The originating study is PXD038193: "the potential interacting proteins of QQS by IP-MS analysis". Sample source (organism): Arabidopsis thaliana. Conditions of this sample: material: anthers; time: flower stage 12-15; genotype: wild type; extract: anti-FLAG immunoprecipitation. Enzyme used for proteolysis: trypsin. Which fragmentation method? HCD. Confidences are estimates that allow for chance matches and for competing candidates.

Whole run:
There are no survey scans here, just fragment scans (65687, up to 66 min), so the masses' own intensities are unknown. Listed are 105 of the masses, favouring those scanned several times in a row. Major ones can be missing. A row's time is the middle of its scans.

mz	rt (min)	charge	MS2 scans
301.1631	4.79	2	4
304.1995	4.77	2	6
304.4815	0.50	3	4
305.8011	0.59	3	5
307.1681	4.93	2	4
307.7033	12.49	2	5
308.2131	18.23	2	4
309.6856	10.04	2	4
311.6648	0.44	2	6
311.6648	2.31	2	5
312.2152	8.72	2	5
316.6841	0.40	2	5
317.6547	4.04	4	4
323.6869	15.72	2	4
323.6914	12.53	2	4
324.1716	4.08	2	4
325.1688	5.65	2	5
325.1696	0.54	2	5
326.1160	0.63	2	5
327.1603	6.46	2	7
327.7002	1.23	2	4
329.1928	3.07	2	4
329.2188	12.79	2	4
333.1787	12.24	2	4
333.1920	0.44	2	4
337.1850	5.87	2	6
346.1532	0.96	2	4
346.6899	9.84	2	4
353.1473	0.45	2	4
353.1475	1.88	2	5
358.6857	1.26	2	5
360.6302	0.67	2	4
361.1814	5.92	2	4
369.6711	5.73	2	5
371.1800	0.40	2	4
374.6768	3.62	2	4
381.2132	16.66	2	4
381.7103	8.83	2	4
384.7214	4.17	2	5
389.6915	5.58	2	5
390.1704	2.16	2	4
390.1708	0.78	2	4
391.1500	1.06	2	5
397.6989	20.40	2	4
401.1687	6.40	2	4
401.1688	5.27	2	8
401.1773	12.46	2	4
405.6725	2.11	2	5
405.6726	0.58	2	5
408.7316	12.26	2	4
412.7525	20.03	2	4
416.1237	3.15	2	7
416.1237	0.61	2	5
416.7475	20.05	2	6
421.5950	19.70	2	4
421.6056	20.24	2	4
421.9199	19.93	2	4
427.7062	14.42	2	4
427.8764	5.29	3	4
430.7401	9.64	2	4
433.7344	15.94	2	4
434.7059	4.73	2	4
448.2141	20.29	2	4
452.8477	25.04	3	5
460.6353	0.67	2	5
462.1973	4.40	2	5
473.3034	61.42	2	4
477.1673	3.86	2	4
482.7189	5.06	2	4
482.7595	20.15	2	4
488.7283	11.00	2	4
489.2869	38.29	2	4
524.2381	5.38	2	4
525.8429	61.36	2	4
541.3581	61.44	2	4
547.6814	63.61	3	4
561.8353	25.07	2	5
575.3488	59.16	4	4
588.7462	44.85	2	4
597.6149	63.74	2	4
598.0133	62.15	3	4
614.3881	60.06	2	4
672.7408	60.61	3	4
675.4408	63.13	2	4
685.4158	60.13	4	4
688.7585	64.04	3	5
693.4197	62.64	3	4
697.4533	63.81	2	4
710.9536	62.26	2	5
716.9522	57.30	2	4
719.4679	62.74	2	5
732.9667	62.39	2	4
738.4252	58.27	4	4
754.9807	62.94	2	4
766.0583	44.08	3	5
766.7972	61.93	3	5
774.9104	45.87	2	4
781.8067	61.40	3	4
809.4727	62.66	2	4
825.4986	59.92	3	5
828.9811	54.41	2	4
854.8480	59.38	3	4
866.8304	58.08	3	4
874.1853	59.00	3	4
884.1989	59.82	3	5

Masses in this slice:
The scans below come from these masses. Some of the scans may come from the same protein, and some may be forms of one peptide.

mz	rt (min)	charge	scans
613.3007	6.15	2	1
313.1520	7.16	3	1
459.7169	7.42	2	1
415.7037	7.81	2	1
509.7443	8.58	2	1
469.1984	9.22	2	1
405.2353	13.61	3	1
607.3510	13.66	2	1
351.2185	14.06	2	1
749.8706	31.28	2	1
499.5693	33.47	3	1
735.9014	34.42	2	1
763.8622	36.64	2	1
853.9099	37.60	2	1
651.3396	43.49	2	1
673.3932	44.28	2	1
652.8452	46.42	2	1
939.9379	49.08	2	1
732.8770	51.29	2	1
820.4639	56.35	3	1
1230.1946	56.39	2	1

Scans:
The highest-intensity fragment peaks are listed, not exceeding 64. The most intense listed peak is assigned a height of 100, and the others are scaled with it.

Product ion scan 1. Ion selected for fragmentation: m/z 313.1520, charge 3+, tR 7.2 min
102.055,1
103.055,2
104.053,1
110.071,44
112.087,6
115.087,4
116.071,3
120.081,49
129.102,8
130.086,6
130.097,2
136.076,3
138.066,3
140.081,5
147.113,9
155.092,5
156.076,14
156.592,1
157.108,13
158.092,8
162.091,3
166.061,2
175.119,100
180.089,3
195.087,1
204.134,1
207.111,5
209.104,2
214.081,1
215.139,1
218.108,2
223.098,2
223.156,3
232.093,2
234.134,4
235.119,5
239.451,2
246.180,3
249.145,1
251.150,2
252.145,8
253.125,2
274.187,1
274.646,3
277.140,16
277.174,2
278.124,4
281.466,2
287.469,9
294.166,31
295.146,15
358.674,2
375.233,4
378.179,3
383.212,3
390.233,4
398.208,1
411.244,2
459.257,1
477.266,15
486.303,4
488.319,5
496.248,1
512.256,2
Fragment assignments: none
Proposed sequence: no peptide assigned

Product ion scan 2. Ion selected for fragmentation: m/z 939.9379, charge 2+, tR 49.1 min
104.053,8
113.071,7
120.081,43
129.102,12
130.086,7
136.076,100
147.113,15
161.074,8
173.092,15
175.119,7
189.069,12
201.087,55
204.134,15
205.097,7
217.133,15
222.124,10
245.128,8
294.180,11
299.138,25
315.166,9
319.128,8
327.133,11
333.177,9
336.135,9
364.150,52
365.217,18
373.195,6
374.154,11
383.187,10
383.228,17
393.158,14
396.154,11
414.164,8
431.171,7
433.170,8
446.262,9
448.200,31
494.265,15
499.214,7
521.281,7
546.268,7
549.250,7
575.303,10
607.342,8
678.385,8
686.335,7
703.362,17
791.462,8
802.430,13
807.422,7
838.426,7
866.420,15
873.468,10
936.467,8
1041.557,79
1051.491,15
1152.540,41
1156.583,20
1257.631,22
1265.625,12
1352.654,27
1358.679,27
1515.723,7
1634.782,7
Fragment assignments:
147.113,y_1
294.180,y_2
365.217,y_3
494.265,y_4
607.342,y_5
678.385,y_6
807.422,y_7
936.467,y_8
1051.491,y_9
1152.540,y_10
1265.625,y_11
1352.654,y_12
1515.723,y_13
201.087,b_2
364.150,b_3
129.102,y_1-H2O
130.086,y_1-NH3
173.092,a_2
299.138,int(YY-CO)
327.133,int(YY)
396.154,int(YYS-H2O)
414.164,int(YYS)
120.081,immonium F
136.076,immonium Y
Proposed sequence: AEYYSITDEEALEAFK (99%)
Protein: Tryptophan synthase beta chain 1, chloroplastic (TSB1, P14671)

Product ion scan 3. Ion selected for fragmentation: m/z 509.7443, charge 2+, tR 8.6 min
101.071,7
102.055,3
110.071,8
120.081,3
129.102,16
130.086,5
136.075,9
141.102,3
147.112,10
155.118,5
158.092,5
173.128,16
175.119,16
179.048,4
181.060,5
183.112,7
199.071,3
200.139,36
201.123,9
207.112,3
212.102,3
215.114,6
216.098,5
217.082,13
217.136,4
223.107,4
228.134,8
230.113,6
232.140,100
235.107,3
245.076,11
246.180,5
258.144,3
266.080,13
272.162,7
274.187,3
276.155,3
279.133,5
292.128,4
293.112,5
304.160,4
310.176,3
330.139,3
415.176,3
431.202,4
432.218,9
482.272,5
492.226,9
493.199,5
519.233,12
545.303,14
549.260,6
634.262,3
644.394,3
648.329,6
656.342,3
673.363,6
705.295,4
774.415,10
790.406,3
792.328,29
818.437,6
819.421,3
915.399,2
Fragment assignments:
175.119,y_1
304.160,y_2
432.218,y_3
545.303,y_4
673.363,y_5
774.415,y_6
245.076,b_2
158.092,y_1-NH3
656.342,y_5-NH3
217.082,a_2
101.071,immonium Q
102.055,immonium E
Proposed sequence: DETQLQER (99%)
Protein: Senescence-associated protein 13 (SAG13, Q9ZW18) (or a close relative)

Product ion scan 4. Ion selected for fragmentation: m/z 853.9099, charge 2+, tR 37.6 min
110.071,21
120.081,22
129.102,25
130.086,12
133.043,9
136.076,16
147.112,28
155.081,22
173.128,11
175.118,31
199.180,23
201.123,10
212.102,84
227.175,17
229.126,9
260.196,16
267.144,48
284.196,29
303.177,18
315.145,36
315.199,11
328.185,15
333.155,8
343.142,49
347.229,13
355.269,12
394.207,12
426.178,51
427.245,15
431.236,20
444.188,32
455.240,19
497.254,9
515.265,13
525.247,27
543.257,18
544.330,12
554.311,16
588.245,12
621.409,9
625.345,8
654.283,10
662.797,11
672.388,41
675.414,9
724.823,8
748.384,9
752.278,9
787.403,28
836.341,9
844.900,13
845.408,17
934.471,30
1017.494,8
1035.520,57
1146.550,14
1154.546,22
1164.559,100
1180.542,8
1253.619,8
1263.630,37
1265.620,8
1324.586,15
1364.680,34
Fragment assignments:
175.118,y_1
303.177,y_2
431.236,y_3
787.403,y_6
934.471,y_7
1035.520,y_8
1164.559,y_9
1263.630,y_10
1364.680,y_11
155.081,b_2
212.102,b_3
343.142,b_4
444.188,b_5
543.257,b_6
1146.550,y_9-H2O
426.178,b_5-H2O
525.247,b_6-H2O
315.145,a_4
515.265,a_6
844.900,parent-H2O²⁺
173.128,int(TV-CO)
201.123,int(TV)
120.081,immonium F
845.408,parent-H2O²⁺ 13C
Proposed sequence: PGGMTVETFDQLQQR (99%)
Protein: Large ribosomal subunit protein uL13c (RPL13, Q9SYL9)

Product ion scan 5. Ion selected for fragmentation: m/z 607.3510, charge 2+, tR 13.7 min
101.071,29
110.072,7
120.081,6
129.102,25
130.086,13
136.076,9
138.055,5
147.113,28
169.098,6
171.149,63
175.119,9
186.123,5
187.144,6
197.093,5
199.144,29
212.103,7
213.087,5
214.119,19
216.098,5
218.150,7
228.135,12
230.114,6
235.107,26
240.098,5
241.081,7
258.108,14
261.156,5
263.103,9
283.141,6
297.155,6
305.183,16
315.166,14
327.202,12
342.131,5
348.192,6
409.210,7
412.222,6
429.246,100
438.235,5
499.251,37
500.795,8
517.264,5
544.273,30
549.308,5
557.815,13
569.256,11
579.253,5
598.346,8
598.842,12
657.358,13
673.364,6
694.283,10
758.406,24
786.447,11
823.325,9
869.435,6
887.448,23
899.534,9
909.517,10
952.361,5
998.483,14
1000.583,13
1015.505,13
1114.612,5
Fragment assignments:
147.113,y_1
305.183,y_3
517.264,y_5
673.364,y_6
786.447,y_7
899.534,y_8
1000.583,y_9
500.795,y_9²⁺
557.815,y_10²⁺
214.119,b_2
315.166,b_3
909.517,b_8
129.102,y_1-H2O
130.086,y_1-NH3
499.251,y_5-H2O
197.093,b_2-NH3
297.155,b_3-H2O
186.123,a_2
598.346,parent-H2O²⁺
598.842,parent-NH3²⁺
Proposed sequence: VNTLIRPDGTK (99%)
Protein: Large ribosomal subunit protein uL23z (RPL23AA, Q8LD46) (or a close relative)
Another precursor seems to contribute: VVQETIDPNAK (2+), giving b_2 199.144, y_2 218.150, b_3 327.202, y_4 429.246, y_5 544.273, y_6 657.358, y_7 758.406, y_8 887.448, y_9 1015.505

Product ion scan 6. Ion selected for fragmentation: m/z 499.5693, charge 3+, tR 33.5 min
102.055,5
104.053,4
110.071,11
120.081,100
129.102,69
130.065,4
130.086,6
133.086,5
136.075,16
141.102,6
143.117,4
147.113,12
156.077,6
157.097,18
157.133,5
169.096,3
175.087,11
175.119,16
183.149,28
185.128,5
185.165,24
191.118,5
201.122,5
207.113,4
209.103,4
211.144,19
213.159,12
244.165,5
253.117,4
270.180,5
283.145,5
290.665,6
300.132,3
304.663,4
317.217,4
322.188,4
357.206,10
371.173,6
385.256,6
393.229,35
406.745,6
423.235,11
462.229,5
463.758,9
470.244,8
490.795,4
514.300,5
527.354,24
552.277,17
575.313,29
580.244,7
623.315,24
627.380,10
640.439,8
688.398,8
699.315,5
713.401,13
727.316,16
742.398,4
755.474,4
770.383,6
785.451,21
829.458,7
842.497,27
Fragment assignments:
175.119,y_1
322.188,y_2
423.235,y_3
552.277,y_4
623.315,y_5
770.383,y_6
209.103,b_2
580.244,b_6
727.316,b_7
102.055,immonium E
110.071,immonium H
120.081,immonium F
Proposed sequence: AHQEGGFFAETFR (99%)
Protein: F14D16.29 (Q9LMB4)

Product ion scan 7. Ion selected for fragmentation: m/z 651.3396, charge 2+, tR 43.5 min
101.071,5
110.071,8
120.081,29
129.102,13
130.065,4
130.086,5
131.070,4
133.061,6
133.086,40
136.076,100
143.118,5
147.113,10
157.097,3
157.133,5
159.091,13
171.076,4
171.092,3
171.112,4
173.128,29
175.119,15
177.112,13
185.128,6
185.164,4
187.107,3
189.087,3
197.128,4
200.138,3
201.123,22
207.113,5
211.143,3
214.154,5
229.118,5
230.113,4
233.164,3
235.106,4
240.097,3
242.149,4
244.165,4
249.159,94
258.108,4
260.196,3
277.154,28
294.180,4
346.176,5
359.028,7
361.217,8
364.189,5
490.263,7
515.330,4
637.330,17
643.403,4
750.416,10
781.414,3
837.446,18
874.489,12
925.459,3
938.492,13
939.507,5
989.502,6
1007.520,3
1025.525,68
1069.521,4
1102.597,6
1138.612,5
Fragment assignments:
175.119,y_1
361.217,y_3
490.263,y_4
637.330,y_5
750.416,y_6
837.446,y_7
938.492,y_8
1025.525,y_9
1138.612,y_10
277.154,b_2
364.189,b_3
1007.520,y_9-H2O
346.176,b_3-H2O
249.159,a_2
171.076,int(ST-H2O)
173.128,int(LS-CO)
187.107,int(SV)
189.087,int(ST)
201.123,int(LS)
120.081,immonium F
136.076,immonium Y
Proposed sequence: YLSTSLFESVR (99%)
Protein: Bifunctional L-3-cyanoalanine synthase/cysteine synthase D1 (CYSD1, Q9S6Z7)

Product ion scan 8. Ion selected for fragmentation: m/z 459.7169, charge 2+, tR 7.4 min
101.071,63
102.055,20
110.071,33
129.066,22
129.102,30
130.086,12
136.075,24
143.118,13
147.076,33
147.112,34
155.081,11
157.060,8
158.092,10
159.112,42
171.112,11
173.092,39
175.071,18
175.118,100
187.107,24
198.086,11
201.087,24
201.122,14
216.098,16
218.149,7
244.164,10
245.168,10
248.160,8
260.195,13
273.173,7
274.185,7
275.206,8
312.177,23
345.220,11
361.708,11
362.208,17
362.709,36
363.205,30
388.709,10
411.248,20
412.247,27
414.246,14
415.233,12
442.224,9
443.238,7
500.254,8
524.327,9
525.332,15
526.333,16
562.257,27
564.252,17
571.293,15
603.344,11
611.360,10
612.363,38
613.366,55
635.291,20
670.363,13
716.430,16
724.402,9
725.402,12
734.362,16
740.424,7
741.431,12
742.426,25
Fragment assignments:
175.118,y_1
562.257,y_5
158.092,y_1-NH3
102.055,a_1
216.098,a_3
Proposed sequence: EGGLGENSR (35%)
Protein: Senescence-associated protein 13 (SAG13, Q9ZW18), if the peptide is right

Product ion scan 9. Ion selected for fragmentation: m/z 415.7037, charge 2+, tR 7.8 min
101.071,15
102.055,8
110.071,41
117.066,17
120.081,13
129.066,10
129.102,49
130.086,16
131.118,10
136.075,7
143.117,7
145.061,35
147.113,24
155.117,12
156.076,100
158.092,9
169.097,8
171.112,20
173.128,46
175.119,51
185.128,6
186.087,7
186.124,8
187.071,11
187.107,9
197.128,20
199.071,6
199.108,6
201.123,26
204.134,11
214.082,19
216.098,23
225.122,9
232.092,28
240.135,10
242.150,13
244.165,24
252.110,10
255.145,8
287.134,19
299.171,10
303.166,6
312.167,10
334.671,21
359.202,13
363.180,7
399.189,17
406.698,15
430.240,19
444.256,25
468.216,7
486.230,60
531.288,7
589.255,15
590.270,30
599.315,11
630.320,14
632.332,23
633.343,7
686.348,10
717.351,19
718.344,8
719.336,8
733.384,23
Fragment assignments:
175.119,y_1
359.202,y_3
589.255,y_5
242.150,b_2
158.092,y_1-NH3
255.145,y_2-NH3
225.122,b_2-NH3
101.071,a_1
406.698,parent-H2O²⁺
Proposed sequence: QLDDSPR (60%)
Protein: Eukaryotic translation initiation factor isoform 4G-2 (EIF(ISO)4G2, O82233), if the peptide is right

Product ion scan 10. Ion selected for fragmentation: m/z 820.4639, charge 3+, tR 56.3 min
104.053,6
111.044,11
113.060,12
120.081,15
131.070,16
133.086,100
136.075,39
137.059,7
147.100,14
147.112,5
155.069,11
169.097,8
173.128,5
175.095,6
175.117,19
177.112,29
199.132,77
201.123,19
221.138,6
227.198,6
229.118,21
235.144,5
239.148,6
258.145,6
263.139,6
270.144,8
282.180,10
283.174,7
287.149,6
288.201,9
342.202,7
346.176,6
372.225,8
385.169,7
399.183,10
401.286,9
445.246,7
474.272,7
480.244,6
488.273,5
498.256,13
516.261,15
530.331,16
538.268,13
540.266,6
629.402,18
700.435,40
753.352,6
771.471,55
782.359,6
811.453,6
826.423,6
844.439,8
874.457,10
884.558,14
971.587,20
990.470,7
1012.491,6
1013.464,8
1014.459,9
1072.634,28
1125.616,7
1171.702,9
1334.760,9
Fragment assignments:
175.117,y_1
288.201,y_2
401.286,y_3
530.331,y_4
629.402,y_5
700.435,y_6
771.471,y_7
884.558,y_8
971.587,y_9
1072.634,y_10
1171.702,y_11
1334.760,y_12
229.118,b_2
516.261,b_5
844.439,b_8
1125.616,b_11
342.202,y_6-NH3²⁺
399.183,b_4-H2O
498.256,b_5-H2O
826.423,b_8-H2O
201.123,a_2
488.273,a_5
169.097,int(PA)
235.144,int(YV-CO)
263.139,int(YV)
282.180,int(PAI)
445.246,int(PAIY)
136.075,immonium Y
Proposed sequence: LDSTVISQPAIYVTSLAAVELLR (99%)
Protein: hypothetical protein (AN1_LOCUS9423, A0A5S9X2M9)

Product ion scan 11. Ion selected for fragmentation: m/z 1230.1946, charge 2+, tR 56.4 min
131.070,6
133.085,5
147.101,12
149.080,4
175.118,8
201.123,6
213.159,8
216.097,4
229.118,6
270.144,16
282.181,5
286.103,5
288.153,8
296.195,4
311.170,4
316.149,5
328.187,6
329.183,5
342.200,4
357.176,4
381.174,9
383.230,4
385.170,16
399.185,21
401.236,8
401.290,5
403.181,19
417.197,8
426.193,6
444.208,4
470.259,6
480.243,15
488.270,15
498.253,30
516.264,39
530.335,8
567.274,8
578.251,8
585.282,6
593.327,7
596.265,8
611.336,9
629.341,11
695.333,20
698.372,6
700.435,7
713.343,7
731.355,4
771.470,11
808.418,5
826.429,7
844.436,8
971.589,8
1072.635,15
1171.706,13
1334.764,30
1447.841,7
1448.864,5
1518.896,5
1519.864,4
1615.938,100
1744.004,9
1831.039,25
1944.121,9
The same neutral mass as scan 10, at another charge and at about the same time. The peaks in common include scan 10's y_3, y_4, y_6, y_7, y_9, y_10, y_11 and y_12.
Fragment assignments:
175.118,y_1
401.290,y_3
530.335,y_4
700.435,y_6
771.470,y_7
971.589,y_9
1072.635,y_10
1171.706,y_11
1334.764,y_12
1447.841,y_13
1518.896,y_14
1615.938,y_15
1744.004,y_16
1831.039,y_17
1944.121,y_18
229.118,b_2
316.149,b_3
417.197,b_4
516.264,b_5
629.341,b_6
844.436,b_8
399.185,b_4-H2O
498.253,b_5-H2O
611.336,b_6-H2O
698.372,b_7-H2O
826.429,b_8-H2O
201.123,a_2
288.153,a_3
488.270,a_5
213.159,int(VI)
216.097,int(SQ)
282.181,int(PAI)
311.170,int(ISQ-H2O)
329.183,int(ISQ)
342.200,int(VEL)
401.236,int(STVI)
403.181,int(DSTV)
Proposed sequence: LDSTVISQPAIYVTSLAAVELLR (99%)
Protein: hypothetical protein (AN1_LOCUS9423, A0A5S9X2M9)

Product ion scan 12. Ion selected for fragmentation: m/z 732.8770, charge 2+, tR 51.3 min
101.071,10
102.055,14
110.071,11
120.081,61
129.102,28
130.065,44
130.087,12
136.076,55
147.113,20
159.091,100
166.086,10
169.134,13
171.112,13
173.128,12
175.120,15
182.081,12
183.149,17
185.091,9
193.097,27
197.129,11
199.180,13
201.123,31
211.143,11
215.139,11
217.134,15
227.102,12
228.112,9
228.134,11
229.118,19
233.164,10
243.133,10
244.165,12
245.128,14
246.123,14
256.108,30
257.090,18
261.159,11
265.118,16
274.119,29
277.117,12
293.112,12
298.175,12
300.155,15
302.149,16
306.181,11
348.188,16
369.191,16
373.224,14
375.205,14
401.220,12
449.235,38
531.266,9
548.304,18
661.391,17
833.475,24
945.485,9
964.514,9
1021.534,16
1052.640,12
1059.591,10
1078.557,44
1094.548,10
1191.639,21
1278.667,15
Fragment assignments:
147.113,y_1
348.188,y_4
449.235,y_5
548.304,y_6
661.391,y_7
833.475,y_9
964.514,y_10
1021.534,y_11
1078.557,y_12
1191.639,y_13
1278.667,y_14
274.119,b_2
129.102,y_1-H2O
130.087,y_1-NH3
531.266,y_12-NH3²⁺
256.108,b_2-H2O
369.191,b_3-H2O
246.123,a_2
228.134,int(LGG)
159.091,immonium W
Proposed sequence: WSLGGMTALVTGGSK (99%)
Protein: Senescence-associated protein 13 (SAG13, Q9ZW18) (or a close relative)

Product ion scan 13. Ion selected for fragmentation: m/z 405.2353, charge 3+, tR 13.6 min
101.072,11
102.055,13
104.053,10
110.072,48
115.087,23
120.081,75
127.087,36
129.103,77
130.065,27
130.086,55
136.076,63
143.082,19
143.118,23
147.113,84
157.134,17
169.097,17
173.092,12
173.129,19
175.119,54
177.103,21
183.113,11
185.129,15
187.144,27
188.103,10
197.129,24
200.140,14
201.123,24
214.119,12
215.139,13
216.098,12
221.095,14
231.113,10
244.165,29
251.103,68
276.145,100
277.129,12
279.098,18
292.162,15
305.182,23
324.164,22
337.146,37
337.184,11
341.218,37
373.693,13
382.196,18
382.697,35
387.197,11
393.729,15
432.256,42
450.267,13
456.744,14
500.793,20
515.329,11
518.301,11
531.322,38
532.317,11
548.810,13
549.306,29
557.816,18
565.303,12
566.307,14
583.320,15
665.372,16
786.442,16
The same neutral mass as scan 5, at another charge and at about the same time. Shared peaks include scan 5's b_2, y_1, y_3, y_7, y_9²⁺ and y_10²⁺.
Fragment assignments:
147.113,y_1
305.182,y_3
337.184,y_6²⁺
786.442,y_7
393.729,y_7²⁺
450.267,y_8²⁺
500.793,y_9²⁺
557.816,y_10²⁺
214.119,b_2
129.103,y_1-H2O
130.086,y_1-NH3
548.810,y_10-H2O²⁺
549.306,y_10-NH3²⁺
Proposed sequence: VNTLIRPDGTK (99%)
Protein: Large ribosomal subunit protein uL23z (RPL23AA, Q8LD46) (or a close relative)

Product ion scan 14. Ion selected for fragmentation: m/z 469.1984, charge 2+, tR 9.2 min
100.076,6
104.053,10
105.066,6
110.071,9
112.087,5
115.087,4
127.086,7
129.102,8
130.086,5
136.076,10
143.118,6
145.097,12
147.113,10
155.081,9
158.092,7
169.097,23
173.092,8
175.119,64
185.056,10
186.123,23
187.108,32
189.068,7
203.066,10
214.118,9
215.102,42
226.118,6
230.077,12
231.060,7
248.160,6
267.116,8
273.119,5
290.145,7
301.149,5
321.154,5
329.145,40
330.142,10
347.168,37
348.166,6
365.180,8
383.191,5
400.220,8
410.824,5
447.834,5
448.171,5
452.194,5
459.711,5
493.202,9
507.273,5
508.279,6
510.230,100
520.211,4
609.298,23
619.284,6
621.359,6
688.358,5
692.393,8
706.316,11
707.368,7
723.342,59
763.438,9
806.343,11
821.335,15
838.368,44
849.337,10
Fragment assignments:
175.119,y_1
806.343,y_7
189.068,b_2
158.092,y_1-NH3
104.053,immonium M
112.087,immonium R-NH3
Proposed sequence: MGAQDMER (30%) / DSC[Carbamidomethyl]NIGDR at M+1 (15%)
The fragments do not clearly separate these candidates.
Protein: Tryptophan synthase beta chain 1, chloroplastic (TSB1, P14671) (or a close relative), if the peptide is right

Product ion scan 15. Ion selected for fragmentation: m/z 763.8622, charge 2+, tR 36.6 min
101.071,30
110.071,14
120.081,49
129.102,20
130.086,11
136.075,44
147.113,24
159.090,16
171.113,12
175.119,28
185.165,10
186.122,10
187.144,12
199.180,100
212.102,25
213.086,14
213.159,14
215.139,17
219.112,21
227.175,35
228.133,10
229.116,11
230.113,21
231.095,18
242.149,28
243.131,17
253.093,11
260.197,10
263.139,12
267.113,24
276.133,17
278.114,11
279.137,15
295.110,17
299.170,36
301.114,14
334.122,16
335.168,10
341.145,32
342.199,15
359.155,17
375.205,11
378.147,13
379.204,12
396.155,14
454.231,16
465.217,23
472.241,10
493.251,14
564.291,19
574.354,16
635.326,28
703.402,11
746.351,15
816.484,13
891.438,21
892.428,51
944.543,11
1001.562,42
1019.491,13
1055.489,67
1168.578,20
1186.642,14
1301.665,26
Fragment assignments:
175.119,y_1
379.204,y_3
493.251,y_4
564.291,y_5
635.326,y_6
892.428,y_8
1055.489,y_9
1168.578,y_10
230.113,b_3
359.155,b_4
472.241,b_5
746.351,y_7-NH3
212.102,b_3-H2O
341.145,b_4-H2O
454.231,b_5-H2O
101.071,a_2
120.081,immonium F
136.075,immonium Y
Proposed sequence: GATELYEQAANGFR (99%)
Protein: Gamma-soluble NSF attachment protein (GSNAP, Q9SPE5)

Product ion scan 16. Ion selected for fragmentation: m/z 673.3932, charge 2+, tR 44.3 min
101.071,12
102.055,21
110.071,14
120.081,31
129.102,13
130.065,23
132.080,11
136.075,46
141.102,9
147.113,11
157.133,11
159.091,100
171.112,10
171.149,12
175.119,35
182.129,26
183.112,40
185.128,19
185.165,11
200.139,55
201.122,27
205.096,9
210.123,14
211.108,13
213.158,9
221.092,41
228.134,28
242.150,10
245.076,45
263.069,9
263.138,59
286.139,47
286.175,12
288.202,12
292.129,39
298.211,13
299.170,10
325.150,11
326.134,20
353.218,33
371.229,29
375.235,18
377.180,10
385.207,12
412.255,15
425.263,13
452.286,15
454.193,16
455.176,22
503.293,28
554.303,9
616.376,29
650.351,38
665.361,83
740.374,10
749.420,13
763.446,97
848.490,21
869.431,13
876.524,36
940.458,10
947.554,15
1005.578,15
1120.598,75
Fragment assignments:
147.113,y_1
650.351,y_6
749.420,y_7
848.490,y_8
947.554,y_9
171.112,b_2
286.139,b_3
129.102,y_1-H2O
120.081,immonium F
Proposed sequence: LGDIVVVPATSFK (90%)
Protein: tRNA wybutosine-synthesizing protein 2/3/4 (At4g04670, Q8W4K1)
Another precursor seems to contribute: QVDEIFIQSIR (2+), giving y_1 175.119, b_2 228.134, y_2 288.202, y_3 375.235, y_4 503.293, y_5 616.376, y_6 763.446, y_7 876.524, y_8 1005.578, y_9 1120.598

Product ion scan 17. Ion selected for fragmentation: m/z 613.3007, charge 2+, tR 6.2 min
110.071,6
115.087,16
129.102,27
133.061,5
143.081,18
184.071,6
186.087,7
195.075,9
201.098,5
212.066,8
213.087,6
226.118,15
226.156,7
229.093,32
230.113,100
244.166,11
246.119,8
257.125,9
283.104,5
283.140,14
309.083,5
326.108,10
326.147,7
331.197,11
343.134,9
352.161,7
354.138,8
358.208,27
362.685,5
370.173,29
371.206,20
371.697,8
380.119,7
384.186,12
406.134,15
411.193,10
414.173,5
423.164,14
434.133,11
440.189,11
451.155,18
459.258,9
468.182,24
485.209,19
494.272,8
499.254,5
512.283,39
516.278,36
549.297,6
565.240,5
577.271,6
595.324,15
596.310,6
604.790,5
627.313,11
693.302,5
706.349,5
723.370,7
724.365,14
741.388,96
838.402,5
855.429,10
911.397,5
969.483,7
Fragment assignments:
133.061,y_1
230.113,y_2
358.208,y_3
459.258,y_4
516.278,y_5
741.388,y_7
855.429,y_8
969.483,y_9
143.081,b_2
257.125,b_3
485.209,b_5
213.087,y_2-NH3
499.254,y_5-NH3
627.313,y_6-NH3
724.365,y_7-NH3
362.685,y_7-NH3²⁺
838.402,y_8-NH3
354.138,b_4-NH3
468.182,b_5-NH3
565.240,b_6-NH3
115.087,a_2
604.790,parent-NH3²⁺
186.087,int(AN)
201.098,int(NN-CO)
226.118,int(PQ)
226.156,int(KP)
229.093,int(NN)
283.140,int(PQG)
326.147,int(NNP)
343.134,int(NNN)
384.186,int(PQGT)
414.173,int(ANNN)
440.189,int(NNNP)
512.283,int(PQGTK)
Proposed sequence: AANNNPQGTKPN (99%)
Protein: Protein BUNDLE SHEATH DEFECTIVE 2, chloroplastic (BSD2, Q9SN73)

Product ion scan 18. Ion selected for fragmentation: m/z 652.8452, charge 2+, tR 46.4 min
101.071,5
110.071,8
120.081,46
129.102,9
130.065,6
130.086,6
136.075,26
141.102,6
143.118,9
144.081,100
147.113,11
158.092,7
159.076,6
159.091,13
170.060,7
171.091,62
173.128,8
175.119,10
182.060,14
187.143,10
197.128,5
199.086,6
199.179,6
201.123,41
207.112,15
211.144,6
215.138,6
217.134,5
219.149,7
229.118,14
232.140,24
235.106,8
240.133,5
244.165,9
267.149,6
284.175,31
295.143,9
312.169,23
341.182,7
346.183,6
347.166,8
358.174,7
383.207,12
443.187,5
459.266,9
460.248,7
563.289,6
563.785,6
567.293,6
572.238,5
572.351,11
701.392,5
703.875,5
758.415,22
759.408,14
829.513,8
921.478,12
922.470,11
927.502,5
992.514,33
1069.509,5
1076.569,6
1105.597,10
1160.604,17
Fragment assignments:
147.113,y_1
829.513,y_8
1076.569,y_10
229.118,b_2
129.102,y_1-H2O
130.086,y_1-NH3
201.123,a_2
Proposed sequence: DISC[Carbamidomethyl]SAALNLLK (90%)
Protein: tRNA wybutosine-synthesizing protein 2/3/4 (At4g04670, Q8W4K1)

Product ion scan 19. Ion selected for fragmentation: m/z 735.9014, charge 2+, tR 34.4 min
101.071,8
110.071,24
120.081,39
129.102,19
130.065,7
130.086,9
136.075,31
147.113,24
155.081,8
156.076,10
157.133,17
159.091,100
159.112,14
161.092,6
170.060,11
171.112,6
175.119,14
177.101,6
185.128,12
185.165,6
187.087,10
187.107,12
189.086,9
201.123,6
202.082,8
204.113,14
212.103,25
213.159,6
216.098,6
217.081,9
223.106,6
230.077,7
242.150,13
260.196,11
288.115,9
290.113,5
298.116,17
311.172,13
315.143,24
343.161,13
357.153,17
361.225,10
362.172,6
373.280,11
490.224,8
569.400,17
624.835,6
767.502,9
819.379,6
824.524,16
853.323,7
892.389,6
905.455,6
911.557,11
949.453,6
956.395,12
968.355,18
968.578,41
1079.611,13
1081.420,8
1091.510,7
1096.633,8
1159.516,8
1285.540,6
Fragment assignments:
147.113,y_1
260.196,y_2
373.280,y_3
569.400,y_5
767.502,y_7
824.524,y_8
911.557,y_9
968.578,y_10
1096.633,y_11
189.086,b_2
129.102,y_1-H2O
130.086,y_1-NH3
1079.611,y_11-NH3
357.153,b_3-H2O
161.092,a_2
202.082,int(GSG)
343.161,int(SGPT)
101.071,immonium Q
159.091,immonium W
Proposed sequence: STWQGSGPTPVLIK (99%)
Protein: Eukaryotic translation initiation factor isoform 4G-2 (EIF(ISO)4G2, O82233)

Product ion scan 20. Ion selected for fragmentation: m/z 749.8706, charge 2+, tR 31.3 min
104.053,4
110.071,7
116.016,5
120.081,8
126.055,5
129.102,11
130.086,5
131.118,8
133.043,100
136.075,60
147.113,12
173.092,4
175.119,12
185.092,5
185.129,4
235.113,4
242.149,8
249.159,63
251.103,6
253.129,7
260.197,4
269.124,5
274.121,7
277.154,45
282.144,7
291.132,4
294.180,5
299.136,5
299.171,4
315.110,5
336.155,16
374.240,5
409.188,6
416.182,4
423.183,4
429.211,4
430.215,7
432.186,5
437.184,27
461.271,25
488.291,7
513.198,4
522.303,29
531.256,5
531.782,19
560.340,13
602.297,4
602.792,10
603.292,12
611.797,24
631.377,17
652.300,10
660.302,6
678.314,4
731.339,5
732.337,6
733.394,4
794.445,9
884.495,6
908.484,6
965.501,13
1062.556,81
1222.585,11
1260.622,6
Fragment assignments:
147.113,y_1
260.197,y_2
374.240,y_4
461.271,y_5
560.340,y_6
631.377,y_7
794.445,y_8
908.484,y_9
965.501,y_10
1062.556,y_11
531.782,y_11²⁺
1222.585,y_12
611.797,y_12²⁺
277.154,b_2
437.184,b_3
129.102,y_1-H2O
130.086,y_1-NH3
602.792,y_12-H2O²⁺
249.159,a_2
409.188,a_3
269.124,int(PGN)
274.121,int(LC[Carbamidomethyl])
315.110,int(C[Carbamidomethyl]PG)
432.186,int(PGNY)
602.297,int(PGNYAV)
133.043,immonium C(cam)
136.075,immonium Y
603.292,y_12-H2O²⁺ 13C
Proposed sequence: YLC[Carbamidomethyl]PGNYAVSGGLK (99%)
Protein: hypothetical protein (AN1_LOCUS9423, A0A5S9X2M9)

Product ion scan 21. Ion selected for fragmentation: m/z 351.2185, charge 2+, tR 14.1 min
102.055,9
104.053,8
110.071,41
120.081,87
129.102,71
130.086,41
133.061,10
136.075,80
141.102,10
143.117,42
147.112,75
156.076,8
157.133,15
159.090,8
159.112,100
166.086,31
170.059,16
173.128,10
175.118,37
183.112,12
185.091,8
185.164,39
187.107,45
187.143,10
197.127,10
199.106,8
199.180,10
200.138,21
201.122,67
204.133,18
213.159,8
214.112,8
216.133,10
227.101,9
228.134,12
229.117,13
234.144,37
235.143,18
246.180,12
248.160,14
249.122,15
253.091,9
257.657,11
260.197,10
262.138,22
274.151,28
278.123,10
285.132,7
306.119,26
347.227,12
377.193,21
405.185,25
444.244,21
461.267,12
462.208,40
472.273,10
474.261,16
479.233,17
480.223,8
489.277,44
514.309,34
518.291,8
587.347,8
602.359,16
Fragment assignments:
175.118,y_1
489.277,y_5
602.359,y_6
213.159,b_2
185.164,a_2
Proposed sequence: VISGVAR (15%) / VLSGVAR (15%) / VLVGTGR (5%)
Protein: Protein DETOXIFICATION 15 (DTX15, F4IHU9) (or a close relative), if the peptide is right

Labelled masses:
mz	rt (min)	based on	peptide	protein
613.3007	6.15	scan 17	AANNNPQGTKPN	BSD2
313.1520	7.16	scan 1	unknown	-
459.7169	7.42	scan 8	EGGLGENSR (only a guess)	SAG13, if the peptide is right
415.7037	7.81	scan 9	QLDDSPR (uncertain)	EIF(ISO)4G2, if the peptide is right
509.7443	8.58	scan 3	DETQLQER	SAG13 (or a close relative)
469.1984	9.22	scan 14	MGAQDMER (only a guess)	TSB1 (or a close relative), if the peptide is right
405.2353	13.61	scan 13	VNTLIRPDGTK	RPL23AA (or a close relative)
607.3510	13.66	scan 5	VNTLIRPDGTK	RPL23AA (or a close relative)
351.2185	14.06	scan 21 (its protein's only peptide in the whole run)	VISGVAR (only a guess)	DTX15 (or a close relative), if the peptide is right (rests on one peptide)
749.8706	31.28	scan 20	YLC[Carbamidomethyl]PGNYAVSGGLK	hypothetical protein (A0A5S9X2M9)
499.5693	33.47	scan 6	AHQEGGFFAETFR	F14D16.29 (Q9LMB4)
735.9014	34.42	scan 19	STWQGSGPTPVLIK	EIF(ISO)4G2
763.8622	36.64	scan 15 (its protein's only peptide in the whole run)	GATELYEQAANGFR	GSNAP (rests on one peptide)
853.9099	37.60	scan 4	PGGMTVETFDQLQQR	RPL13
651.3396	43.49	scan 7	YLSTSLFESVR	CYSD1
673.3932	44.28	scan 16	LGDIVVVPATSFK	At4g04670
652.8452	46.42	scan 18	DISC[Carbamidomethyl]SAALNLLK	At4g04670
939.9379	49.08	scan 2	AEYYSITDEEALEAFK	TSB1
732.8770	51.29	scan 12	WSLGGMTALVTGGSK	SAG13 (or a close relative)
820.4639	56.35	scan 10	LDSTVISQPAIYVTSLAAVELLR	hypothetical protein (A0A5S9X2M9)
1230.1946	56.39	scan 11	LDSTVISQPAIYVTSLAAVELLR	hypothetical protein (A0A5S9X2M9)

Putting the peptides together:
- Scans 3 and 12: 2 peptides of Senescence-associated protein 13 (SAG13, Q9ZW18). These scans cover residues 13-27 and 50-57 of its 269 residues. Each could also come from a close relative. Scan 8 may belong here too.
- Scans 10, 11 and 20: 2 peptides of hypothetical protein (AN1_LOCUS9423, A0A5S9X2M9). These scans cover residues 141-163 and 255-268 of its 393 residues.
- Scans 16 and 18: 2 peptides of tRNA wybutosine-synthesizing protein 2/3/4 (At4g04670, Q8W4K1). These scans cover residues 676-687 and 740-752 of its 995 residues.